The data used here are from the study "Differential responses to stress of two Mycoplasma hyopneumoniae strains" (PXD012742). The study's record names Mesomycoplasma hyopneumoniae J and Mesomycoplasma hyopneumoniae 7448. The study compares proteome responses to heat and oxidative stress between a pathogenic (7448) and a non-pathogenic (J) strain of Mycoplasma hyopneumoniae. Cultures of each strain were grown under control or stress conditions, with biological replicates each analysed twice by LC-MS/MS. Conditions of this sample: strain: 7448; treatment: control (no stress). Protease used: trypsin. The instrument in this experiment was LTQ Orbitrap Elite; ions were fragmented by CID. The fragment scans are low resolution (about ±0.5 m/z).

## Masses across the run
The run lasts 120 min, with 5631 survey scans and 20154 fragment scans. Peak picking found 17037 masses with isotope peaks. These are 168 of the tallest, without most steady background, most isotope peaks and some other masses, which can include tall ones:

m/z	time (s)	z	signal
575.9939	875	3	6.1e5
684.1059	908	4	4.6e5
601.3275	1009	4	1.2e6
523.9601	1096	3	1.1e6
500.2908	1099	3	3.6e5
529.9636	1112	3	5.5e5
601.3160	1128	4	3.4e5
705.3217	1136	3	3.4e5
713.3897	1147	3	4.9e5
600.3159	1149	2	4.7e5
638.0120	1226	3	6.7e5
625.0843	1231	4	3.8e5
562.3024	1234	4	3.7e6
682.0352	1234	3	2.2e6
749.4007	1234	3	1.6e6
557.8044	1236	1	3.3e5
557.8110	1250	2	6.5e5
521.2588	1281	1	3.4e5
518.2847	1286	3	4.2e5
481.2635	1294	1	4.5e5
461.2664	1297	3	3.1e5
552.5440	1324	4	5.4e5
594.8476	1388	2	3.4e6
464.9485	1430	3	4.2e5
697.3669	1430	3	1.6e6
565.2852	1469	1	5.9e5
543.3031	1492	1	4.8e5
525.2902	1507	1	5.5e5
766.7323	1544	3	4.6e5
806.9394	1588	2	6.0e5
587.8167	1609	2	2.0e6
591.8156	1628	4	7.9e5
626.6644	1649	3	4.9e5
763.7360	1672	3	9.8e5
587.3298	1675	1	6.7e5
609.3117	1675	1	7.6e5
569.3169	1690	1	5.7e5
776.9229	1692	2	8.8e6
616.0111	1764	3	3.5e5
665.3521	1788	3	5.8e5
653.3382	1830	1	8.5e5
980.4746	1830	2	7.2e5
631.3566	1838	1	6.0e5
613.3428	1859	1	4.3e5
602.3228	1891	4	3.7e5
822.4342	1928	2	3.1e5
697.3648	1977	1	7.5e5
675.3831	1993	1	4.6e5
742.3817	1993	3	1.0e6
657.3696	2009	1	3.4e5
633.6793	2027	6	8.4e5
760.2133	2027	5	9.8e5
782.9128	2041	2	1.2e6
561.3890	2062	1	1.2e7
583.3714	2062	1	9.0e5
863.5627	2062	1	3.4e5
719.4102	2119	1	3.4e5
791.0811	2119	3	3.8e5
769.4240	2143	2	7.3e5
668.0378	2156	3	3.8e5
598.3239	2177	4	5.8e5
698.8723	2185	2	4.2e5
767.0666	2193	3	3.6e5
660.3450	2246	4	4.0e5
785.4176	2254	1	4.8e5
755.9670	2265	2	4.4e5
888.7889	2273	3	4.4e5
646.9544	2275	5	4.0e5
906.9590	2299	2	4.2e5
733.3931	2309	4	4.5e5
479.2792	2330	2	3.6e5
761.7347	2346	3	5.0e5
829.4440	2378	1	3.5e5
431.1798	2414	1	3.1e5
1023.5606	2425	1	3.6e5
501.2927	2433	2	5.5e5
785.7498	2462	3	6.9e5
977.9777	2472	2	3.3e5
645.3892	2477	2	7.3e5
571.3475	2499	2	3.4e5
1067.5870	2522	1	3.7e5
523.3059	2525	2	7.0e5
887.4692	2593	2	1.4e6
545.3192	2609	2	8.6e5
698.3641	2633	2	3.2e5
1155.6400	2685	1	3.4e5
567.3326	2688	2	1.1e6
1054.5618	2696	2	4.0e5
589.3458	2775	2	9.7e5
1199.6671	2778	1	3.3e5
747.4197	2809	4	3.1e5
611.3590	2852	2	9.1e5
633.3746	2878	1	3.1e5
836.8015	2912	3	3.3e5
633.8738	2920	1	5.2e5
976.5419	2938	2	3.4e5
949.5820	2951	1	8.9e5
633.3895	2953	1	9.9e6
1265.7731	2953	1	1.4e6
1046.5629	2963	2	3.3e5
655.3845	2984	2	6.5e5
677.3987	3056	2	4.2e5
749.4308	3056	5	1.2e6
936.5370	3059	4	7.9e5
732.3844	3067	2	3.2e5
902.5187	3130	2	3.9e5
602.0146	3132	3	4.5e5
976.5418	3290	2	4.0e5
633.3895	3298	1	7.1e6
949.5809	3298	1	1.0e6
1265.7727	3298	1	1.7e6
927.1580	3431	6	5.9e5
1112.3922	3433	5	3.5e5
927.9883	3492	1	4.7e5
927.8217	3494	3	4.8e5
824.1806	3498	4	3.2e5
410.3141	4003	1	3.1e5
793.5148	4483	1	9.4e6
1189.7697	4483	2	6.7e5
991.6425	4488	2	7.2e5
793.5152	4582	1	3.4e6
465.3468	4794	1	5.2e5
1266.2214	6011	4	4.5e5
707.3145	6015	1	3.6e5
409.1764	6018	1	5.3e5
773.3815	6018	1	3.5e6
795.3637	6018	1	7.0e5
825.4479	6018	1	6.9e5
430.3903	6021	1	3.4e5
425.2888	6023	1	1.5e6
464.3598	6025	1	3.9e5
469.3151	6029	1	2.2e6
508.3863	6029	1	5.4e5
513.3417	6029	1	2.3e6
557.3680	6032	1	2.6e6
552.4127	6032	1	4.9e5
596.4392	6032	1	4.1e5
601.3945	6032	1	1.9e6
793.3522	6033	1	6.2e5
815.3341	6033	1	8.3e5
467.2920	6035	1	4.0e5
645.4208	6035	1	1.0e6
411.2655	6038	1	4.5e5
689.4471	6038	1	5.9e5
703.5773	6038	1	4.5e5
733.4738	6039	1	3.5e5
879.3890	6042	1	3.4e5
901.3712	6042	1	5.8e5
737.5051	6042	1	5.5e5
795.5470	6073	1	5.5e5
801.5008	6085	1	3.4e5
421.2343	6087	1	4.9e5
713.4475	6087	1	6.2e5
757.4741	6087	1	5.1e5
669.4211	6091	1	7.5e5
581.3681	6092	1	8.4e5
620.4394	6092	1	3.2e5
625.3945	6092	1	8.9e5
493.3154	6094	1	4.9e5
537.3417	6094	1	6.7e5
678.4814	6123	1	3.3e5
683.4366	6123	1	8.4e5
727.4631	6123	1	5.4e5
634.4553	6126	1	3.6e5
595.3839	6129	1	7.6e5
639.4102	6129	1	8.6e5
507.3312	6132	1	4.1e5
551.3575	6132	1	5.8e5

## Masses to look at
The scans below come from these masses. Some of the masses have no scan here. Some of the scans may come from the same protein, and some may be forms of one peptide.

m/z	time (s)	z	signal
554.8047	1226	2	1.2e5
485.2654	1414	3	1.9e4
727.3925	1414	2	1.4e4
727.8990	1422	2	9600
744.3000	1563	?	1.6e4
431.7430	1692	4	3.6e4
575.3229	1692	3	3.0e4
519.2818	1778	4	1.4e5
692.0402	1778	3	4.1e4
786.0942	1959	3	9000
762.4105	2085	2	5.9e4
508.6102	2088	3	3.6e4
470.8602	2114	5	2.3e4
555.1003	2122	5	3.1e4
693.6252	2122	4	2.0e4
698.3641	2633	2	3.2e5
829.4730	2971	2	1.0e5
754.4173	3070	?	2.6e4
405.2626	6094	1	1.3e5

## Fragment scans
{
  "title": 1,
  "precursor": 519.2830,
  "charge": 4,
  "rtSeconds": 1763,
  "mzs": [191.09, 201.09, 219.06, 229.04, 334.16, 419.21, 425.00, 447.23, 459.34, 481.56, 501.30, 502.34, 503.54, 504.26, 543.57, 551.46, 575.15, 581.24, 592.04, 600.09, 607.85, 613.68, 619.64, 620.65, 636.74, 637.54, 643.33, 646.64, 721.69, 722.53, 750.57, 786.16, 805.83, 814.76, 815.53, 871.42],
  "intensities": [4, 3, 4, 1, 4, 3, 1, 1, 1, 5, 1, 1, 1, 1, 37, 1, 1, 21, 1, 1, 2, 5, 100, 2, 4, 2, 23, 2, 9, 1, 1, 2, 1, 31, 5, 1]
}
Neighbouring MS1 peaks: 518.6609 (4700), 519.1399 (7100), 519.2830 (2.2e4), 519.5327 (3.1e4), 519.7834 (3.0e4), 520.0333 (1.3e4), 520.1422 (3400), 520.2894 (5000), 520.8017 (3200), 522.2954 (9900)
Best hit: FADIGEGLHEGVVAQIYKK
Match probability: 99%
From: Dihydrolipoyl dehydrogenase (pdhD, Q4A7L6)
Labelled peaks: y11++ at 636.74, y13++ at 721.69, y13+++ at 481.56, y15++ at 814.76, y15+++ at 543.57, y16+++ at 581.24, y17+++ at 619.64, b2 at 219.06, b3 at 334.16, b2-H2O at 201.09, a2 at 191.09, y18+++ or b18+++ at 643.33

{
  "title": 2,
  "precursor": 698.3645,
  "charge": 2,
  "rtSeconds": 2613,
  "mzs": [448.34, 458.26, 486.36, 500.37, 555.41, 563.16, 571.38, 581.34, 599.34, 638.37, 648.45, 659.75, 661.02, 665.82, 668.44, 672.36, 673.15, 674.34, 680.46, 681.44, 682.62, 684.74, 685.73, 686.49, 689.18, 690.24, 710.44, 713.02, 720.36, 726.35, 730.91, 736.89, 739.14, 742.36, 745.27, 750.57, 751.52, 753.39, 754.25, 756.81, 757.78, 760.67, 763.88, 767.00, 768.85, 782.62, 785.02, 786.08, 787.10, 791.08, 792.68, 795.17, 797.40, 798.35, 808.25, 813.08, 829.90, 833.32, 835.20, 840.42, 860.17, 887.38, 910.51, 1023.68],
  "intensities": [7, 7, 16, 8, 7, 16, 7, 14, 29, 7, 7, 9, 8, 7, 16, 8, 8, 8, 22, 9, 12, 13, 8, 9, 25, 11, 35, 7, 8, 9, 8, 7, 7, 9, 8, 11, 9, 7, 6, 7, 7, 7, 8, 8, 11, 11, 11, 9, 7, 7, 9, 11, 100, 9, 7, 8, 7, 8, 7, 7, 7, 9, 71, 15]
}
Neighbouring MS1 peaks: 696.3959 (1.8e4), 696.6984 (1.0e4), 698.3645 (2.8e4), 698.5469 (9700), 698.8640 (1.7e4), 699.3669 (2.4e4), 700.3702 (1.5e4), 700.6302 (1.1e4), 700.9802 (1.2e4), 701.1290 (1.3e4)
Best hit: VSDALLSFDFGPK
Match probability: 99%
From: Dihydrolipoyl dehydrogenase (pdhD, Q4A7L6)
Labelled peaks: y4 at 448.34, y5 at 563.16, y6 at 710.44, y7 at 797.40, y8 at 910.51, y9 at 1023.68, b5 at 486.36, b6 at 599.34, b7 at 686.49, b6-H2O at 581.34, b7-H2O at 668.44, a5 at 458.26, y7 isotope at 798.35

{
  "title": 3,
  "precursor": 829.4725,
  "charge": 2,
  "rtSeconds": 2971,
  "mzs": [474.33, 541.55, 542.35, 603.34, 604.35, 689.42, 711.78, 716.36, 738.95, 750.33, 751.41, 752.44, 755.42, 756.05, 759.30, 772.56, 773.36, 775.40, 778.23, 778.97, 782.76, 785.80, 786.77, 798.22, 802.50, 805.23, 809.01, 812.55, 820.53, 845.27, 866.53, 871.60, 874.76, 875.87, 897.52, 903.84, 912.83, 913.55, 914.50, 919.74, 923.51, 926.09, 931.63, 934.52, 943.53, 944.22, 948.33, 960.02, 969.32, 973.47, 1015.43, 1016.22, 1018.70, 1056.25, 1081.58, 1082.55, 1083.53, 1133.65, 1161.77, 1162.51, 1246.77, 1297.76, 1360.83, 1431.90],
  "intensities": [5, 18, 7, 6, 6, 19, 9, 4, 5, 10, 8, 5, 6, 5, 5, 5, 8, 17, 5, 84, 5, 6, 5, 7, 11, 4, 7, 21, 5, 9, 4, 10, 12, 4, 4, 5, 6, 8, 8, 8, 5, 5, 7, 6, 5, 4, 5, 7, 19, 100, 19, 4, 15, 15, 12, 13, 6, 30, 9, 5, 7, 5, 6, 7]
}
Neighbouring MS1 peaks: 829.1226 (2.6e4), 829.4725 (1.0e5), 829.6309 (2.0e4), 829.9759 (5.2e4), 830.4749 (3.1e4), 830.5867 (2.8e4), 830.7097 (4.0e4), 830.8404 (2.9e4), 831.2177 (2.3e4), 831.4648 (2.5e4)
Best hit: LLANLDSEISQIITK
Match probability: 99%
From: Dihydrolipoyl dehydrogenase (pdhD, Q4A7L6)
Labelled peaks: y4 at 474.33, y6 at 689.42, y7 at 802.50, y8 at 931.63, y9 at 1018.70, y10 at 1133.65, y11 at 1246.77, y12 at 1360.83, y13 at 1431.90, y13++ at 716.36, b9 at 969.32, b12 at 1297.76, y8-H2O at 913.55, precursor-H2O++ at 820.53

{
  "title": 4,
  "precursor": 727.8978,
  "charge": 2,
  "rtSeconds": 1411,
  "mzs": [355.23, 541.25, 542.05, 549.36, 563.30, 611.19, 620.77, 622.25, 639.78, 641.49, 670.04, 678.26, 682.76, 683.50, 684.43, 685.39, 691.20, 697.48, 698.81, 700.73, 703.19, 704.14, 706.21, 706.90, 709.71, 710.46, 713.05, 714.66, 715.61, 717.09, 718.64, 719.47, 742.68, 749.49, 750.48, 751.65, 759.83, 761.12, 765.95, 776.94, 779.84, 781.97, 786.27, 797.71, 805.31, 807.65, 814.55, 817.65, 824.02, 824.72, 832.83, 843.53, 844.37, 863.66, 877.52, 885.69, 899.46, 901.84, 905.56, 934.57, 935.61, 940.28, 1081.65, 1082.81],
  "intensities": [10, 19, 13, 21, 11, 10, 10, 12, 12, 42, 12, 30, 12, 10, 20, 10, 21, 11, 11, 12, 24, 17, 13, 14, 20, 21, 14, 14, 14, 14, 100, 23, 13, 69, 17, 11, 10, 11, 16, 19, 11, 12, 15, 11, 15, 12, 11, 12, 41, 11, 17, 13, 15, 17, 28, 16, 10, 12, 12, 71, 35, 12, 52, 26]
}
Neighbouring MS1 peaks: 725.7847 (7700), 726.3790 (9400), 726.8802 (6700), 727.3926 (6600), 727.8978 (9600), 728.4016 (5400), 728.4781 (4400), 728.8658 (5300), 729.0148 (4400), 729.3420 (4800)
Best hit: ATSIFGKAEFVGAR at M+1
Match probability: 99%
From: Dihydrolipoyl dehydrogenase (pdhD, Q4A7L6)
Labelled peaks: y5 at 549.36, y6 at 678.26, y7 at 749.49, y8 at 877.52, y9 at 934.57, y10 at 1081.65, y12++ at 641.49, b9 at 905.56, b4-H2O at 355.23, precursor-H2O++ at 718.64, y7 isotope at 750.48, y9 isotope at 935.61, y10 isotope at 1082.81

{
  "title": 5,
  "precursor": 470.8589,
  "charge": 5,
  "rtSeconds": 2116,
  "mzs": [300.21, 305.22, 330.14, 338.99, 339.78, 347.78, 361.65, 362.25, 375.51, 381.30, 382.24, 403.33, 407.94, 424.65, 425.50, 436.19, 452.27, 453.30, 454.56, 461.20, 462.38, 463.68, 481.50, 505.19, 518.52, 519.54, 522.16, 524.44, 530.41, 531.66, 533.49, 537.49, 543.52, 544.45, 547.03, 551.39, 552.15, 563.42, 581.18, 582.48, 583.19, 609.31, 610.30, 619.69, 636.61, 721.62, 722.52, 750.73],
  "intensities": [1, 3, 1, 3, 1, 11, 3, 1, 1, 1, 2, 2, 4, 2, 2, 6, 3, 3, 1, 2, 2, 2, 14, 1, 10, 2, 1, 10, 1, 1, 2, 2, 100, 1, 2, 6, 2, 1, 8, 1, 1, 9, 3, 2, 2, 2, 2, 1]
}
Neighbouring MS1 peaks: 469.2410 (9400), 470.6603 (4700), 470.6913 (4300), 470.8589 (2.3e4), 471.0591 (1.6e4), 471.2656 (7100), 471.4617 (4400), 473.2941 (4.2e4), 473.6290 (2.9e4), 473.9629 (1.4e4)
Best hit: FKFADIGEGLHEGVVAQIYKK at M+1
Match probability: 95%
From: Dihydrolipoyl dehydrogenase (pdhD, Q4A7L6)
Labelled peaks: y4 at 551.39, y11++ at 636.61, y13++ at 721.62, y13+++ at 481.50, y14+++ at 524.44, y15+++ at 543.52, y16+++ at 581.18, b5 at 609.31, b5++ at 305.22, b6 at 722.52, y14-H2O+++ at 518.52, b5 isotope at 610.30

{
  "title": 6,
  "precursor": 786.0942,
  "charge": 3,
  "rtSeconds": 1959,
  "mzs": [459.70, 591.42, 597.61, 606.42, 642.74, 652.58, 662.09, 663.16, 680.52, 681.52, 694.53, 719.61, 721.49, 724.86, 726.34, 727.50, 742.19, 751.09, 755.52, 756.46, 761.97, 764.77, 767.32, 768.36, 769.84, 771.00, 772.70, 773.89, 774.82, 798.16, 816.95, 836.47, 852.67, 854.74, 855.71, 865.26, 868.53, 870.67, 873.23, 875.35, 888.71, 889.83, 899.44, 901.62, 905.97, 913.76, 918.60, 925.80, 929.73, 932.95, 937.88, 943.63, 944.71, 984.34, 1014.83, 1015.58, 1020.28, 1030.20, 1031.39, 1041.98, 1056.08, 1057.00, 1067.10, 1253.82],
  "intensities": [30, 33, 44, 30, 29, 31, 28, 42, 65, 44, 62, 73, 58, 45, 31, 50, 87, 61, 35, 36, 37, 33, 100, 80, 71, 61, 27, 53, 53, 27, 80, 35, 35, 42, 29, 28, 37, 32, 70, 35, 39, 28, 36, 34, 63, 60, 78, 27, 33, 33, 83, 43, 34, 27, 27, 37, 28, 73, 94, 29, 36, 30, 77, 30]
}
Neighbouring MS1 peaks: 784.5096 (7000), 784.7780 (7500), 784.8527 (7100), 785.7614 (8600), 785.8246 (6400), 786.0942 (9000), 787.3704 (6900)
Best hit: TAIESGVDPKNVIIPENGQVFK at M+1
Match probability: 25%
Competing matches: TAIESGVDPKN(deam)VIIPENGQVFK, probability 15%; something unlisted, probability 60%
From: Ribonuclease J (FEF30_00855, A0ABD4SVY7), if the peptide is right
Labelled peaks for the first candidate: y8 at 918.60, y8++ at 459.70, y16++ at 899.44, b12++ at 606.42, b13++ at 663.16, b14++ at 719.61, y9 or b20++ at 1031.39

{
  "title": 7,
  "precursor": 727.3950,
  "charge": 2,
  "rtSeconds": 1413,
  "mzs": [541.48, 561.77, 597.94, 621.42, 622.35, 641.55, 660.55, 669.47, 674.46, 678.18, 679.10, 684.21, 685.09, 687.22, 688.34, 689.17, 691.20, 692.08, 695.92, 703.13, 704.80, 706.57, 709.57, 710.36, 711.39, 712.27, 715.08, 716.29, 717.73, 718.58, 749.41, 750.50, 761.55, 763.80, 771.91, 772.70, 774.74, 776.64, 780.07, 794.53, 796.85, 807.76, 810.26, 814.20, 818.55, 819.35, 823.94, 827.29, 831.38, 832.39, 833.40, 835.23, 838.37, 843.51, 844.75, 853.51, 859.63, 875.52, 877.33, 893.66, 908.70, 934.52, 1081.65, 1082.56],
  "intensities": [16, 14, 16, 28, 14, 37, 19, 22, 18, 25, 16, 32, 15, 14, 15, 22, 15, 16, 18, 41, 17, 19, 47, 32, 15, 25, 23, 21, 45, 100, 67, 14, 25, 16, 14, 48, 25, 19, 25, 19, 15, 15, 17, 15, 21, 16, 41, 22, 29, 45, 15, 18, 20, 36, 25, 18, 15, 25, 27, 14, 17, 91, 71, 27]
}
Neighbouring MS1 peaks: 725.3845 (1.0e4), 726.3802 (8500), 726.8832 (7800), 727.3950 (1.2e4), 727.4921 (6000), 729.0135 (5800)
Best hit: ATSIFGKAEFVGAR
Match probability: 99%
From: Dihydrolipoyl dehydrogenase (pdhD, Q4A7L6)
Labelled peaks: y6 at 678.18, y7 at 749.41, y9 at 934.52, y10 at 1081.65, y10++ at 541.48, y12++ at 641.55, y13++ at 692.08, b7-NH3 at 688.34, precursor-H2O++ at 718.58, y7 isotope at 750.50, y10 isotope at 1082.56

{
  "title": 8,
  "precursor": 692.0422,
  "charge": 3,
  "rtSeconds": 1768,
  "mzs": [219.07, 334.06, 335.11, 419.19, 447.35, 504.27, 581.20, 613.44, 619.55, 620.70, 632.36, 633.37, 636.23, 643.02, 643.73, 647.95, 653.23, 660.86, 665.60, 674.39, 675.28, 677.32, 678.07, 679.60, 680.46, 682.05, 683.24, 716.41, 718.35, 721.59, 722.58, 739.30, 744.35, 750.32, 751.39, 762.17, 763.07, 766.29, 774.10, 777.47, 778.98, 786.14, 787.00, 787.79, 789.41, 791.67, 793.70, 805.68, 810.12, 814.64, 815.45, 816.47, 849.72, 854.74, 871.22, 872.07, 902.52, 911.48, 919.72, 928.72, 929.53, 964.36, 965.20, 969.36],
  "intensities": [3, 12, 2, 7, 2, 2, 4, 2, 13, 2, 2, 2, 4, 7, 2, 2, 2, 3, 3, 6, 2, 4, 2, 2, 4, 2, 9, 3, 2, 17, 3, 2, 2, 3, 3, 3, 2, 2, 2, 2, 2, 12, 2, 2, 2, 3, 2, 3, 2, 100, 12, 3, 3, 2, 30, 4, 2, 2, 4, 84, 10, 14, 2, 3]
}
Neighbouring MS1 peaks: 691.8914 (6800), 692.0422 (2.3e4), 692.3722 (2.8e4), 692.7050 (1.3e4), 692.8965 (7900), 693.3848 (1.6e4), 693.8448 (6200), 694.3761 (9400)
The same neutral mass as scan 1, in a different charge state and at about the same time. Recurring here: that scan's b2, b3, y13++, y15++ and y17+++.
Best hit: FADIGEGLHEGVVAQIYKK
Match probability: 99%
From: Dihydrolipoyl dehydrogenase (pdhD, Q4A7L6)
Labelled peaks: y6 at 750.32, y11++ at 636.23, y13++ at 721.59, y14++ at 786.14, y15++ at 814.64, y16++ at 871.22, y17++ at 928.72, y17+++ at 619.55, b2 at 219.07, b3 at 334.06, b4 at 447.35, b5 at 504.27, b18++ or y18++ at 964.36

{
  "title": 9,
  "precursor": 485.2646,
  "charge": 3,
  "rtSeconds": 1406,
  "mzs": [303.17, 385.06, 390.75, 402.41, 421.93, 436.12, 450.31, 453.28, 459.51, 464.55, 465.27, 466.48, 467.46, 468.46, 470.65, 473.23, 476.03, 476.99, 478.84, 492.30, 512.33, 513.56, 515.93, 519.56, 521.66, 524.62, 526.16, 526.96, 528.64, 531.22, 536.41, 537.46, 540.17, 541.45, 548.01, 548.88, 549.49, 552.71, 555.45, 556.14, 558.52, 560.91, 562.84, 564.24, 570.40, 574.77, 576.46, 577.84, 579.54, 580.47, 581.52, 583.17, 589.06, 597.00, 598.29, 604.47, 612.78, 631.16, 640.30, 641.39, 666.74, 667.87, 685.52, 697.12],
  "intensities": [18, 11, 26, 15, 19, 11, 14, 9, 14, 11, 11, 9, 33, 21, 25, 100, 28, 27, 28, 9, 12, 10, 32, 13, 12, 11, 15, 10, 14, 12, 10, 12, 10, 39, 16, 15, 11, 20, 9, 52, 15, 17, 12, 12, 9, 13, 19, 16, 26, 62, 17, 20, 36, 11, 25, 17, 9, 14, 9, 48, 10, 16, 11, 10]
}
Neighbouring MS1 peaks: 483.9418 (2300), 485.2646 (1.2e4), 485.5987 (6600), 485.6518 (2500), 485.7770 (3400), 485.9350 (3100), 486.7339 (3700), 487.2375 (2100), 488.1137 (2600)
Best hit: ATSIFGKAEFVGAR
Match probability: 99%
From: Dihydrolipoyl dehydrogenase (pdhD, Q4A7L6)
Labelled peaks: y3 at 303.17, y9++ at 467.46, y10++ at 541.45, y12++ at 641.39, b9++ at 453.28, b11++ at 576.46

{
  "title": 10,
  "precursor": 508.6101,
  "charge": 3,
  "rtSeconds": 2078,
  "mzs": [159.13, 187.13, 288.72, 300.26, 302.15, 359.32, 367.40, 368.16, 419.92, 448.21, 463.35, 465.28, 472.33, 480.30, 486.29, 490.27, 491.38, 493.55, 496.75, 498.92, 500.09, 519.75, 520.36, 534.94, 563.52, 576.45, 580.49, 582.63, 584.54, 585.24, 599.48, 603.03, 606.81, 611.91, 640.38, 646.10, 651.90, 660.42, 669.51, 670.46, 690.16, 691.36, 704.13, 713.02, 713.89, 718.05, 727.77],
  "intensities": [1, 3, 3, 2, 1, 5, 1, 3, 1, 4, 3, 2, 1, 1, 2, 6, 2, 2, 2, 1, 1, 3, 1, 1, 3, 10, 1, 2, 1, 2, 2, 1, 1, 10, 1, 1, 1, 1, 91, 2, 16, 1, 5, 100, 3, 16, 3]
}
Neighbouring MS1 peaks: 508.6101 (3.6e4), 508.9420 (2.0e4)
Best hit: VSDALLSFDFGPKK
Match probability: 99%
From: Dihydrolipoyl dehydrogenase (pdhD, Q4A7L6)
Labelled peaks: y5 at 576.45, y5++ at 288.72, y8++ at 463.35, y9++ at 519.75, y11++ at 611.91, y12++ at 669.51, y13++ at 713.02, b2 at 187.13

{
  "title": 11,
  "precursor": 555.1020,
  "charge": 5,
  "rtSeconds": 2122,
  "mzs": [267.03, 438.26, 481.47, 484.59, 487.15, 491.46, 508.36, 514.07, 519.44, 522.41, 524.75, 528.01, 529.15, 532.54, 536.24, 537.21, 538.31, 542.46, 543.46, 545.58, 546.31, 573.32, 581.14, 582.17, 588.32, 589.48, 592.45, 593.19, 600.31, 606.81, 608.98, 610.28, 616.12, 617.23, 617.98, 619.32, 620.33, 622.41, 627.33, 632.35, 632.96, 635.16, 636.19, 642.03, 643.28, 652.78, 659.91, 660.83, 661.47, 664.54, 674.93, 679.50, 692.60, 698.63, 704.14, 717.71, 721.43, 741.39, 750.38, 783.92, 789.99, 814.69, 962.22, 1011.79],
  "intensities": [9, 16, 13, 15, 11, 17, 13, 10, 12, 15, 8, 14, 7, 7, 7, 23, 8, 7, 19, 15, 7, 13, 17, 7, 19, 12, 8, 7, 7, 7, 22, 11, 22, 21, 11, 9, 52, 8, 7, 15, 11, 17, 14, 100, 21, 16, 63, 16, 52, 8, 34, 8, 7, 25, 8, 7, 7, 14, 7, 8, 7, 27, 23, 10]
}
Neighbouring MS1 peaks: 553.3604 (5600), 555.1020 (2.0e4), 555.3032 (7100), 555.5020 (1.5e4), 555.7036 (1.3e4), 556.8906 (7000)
Compared with scan 8, the neutral mass is about 697.37 Da heavier. The peaks in common include scan 8's y6, y13++ and y15++.
Best hit: MYKFKFADIGEGLHEGVVAQIYKK
Match probability: 99%
From: Dihydrolipoyl dehydrogenase (pdhD, Q4A7L6)
Labelled peaks: y3 at 438.26, y5 at 679.50, y6 at 750.38, y13++ at 721.43, y13+++ at 481.47, y15++ at 814.69, y15+++ at 543.46, y16+++ at 581.14, y21+++ at 783.92, b16+++ at 608.98, b17++ at 962.22, b17+++ at 642.03, b18++ at 1011.79, b18+++ at 674.93, y5-H2O at 661.47, a2 at 267.03, b19+++ or b5 at 698.63

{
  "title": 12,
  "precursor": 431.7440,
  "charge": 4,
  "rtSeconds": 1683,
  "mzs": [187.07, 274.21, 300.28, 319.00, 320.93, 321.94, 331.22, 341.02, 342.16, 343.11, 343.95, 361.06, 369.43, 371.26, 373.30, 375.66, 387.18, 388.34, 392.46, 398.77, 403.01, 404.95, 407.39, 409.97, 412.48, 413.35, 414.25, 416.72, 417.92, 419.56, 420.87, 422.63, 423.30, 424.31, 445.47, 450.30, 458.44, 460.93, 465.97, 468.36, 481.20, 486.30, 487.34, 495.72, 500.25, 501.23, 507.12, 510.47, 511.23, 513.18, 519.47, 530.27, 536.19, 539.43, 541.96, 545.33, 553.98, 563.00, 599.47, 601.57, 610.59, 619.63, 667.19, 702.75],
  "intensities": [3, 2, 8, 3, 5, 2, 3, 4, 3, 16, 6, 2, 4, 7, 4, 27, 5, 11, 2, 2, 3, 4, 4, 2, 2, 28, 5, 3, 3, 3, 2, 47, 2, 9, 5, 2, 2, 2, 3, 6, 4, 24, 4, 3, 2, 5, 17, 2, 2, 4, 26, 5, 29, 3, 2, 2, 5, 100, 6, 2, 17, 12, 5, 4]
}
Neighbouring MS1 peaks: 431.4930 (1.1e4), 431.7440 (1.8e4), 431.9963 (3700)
Best hit: VSDALLSFDFGPKKAK at M+1
Match probability: 99%
From: Dihydrolipoyl dehydrogenase (pdhD, Q4A7L6)
Labelled peaks: y7++ at 388.34, y9++ at 519.47, y10++ at 563.00, y10+++ at 375.66, y11++ at 619.63, y11+++ at 413.35, b2 at 187.07, b4 at 373.30, b5 at 486.30, b6 at 599.47, y11-H2O++ or y6-H2O at 610.59, b5 isotope at 487.34

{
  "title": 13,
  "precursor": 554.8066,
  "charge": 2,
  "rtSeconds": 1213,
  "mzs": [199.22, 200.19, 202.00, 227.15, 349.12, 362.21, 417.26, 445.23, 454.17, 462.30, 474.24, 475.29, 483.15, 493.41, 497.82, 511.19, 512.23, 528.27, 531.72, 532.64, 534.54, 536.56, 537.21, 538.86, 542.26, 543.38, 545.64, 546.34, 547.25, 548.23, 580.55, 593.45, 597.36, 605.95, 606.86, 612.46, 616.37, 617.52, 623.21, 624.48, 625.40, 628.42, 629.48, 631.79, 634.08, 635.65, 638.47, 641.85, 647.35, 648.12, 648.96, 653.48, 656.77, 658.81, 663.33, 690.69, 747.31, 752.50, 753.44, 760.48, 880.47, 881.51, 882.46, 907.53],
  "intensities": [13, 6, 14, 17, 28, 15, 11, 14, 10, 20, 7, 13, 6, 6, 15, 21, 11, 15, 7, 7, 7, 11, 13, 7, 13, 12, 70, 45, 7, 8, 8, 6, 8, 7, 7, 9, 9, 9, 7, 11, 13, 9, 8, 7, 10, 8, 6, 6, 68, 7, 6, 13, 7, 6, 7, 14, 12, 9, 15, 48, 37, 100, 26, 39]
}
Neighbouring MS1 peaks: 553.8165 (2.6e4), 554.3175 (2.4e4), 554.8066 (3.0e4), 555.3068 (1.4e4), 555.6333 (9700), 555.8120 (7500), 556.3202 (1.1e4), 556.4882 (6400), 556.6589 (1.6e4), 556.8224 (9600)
Best hit: SNFITAINTK
Match probability: 99%
From: Ribonuclease J (FEF30_00855, A0ABD4SVY7)
Labelled peaks: y3 at 362.21, y4 at 475.29, y5 at 546.34, y6 at 647.35, y7 at 760.48, y8 at 907.53, b2 at 202.00, b3 at 349.12, b4 at 462.30, b7 at 747.31, b4-NH3 at 445.23, b6-H2O at 616.37, precursor-H2O++ at 545.64, y5 isotope at 547.25

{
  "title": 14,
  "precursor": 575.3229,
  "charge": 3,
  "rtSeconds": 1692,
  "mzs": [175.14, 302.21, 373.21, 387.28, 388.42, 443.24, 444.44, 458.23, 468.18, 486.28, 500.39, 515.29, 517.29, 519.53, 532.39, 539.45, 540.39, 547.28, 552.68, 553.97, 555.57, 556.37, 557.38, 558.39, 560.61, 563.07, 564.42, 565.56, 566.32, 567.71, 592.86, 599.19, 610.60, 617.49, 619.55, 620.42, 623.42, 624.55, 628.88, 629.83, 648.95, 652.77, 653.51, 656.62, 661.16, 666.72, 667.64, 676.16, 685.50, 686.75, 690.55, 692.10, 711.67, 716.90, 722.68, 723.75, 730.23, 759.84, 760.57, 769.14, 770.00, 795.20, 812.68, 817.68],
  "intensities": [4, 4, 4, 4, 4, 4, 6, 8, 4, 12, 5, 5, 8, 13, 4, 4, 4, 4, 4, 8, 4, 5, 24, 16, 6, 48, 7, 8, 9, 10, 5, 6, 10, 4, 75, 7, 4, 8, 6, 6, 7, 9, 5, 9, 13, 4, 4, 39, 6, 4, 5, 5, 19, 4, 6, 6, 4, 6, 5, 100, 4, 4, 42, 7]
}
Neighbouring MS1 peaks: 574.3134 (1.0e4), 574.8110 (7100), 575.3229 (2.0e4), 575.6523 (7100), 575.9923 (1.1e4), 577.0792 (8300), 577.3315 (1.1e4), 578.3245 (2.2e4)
Best hit: VSDALLSFDFGPKKAK at M+1
Match probability: 99%
From: Dihydrolipoyl dehydrogenase (pdhD, Q4A7L6)
Labelled peaks: y9++ at 519.53, y10++ at 563.07, y11++ at 619.55, y12++ at 676.16, y13++ at 711.67, y14++ at 769.14, y15++ at 812.68, b3 at 302.21, b4 at 373.21, b5 at 486.28, y10-H2O++ at 553.97, b11-H2O++ at 567.71, a5 at 458.23

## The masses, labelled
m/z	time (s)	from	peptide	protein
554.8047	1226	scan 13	SNFITAINTK	Ribonuclease J (A0ABD4SVY7)
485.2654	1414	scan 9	ATSIFGKAEFVGAR	pdhD
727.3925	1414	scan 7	ATSIFGKAEFVGAR	pdhD
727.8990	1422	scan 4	ATSIFGKAEFVGAR at M+1	pdhD
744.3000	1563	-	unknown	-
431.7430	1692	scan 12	VSDALLSFDFGPKKAK at M+1	pdhD
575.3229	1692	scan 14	VSDALLSFDFGPKKAK at M+1	pdhD
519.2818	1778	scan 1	FADIGEGLHEGVVAQIYKK	pdhD
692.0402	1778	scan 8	FADIGEGLHEGVVAQIYKK	pdhD
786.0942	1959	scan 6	TAIESGVDPKNVIIPENGQVFK at M+1 (only a guess)	Ribonuclease J (A0ABD4SVY7), if the peptide is right
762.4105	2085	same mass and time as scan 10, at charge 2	VSDALLSFDFGPKK	pdhD
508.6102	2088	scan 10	VSDALLSFDFGPKK	pdhD
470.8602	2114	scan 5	FKFADIGEGLHEGVVAQIYKK at M+1	pdhD
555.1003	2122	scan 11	MYKFKFADIGEGLHEGVVAQIYKK	pdhD
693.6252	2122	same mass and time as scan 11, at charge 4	MYKFKFADIGEGLHEGVVAQIYKK	pdhD
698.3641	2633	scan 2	VSDALLSFDFGPK	pdhD
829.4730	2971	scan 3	LLANLDSEISQIITK	pdhD
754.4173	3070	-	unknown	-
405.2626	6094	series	likely a PEG-type polymer or detergent, one of a series 44.026 Da apart in neutral mass	-

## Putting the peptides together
- Scans 1, 2, 3, 4, 5, 7, 8, 9, 10, 11, 12 and 14: 8 peptides of Dihydrolipoyl dehydrogenase (pdhD, Q4A7L6). These scans cover residues 1-24, 108-123, 264-277 and 375-389 of its 626 residues.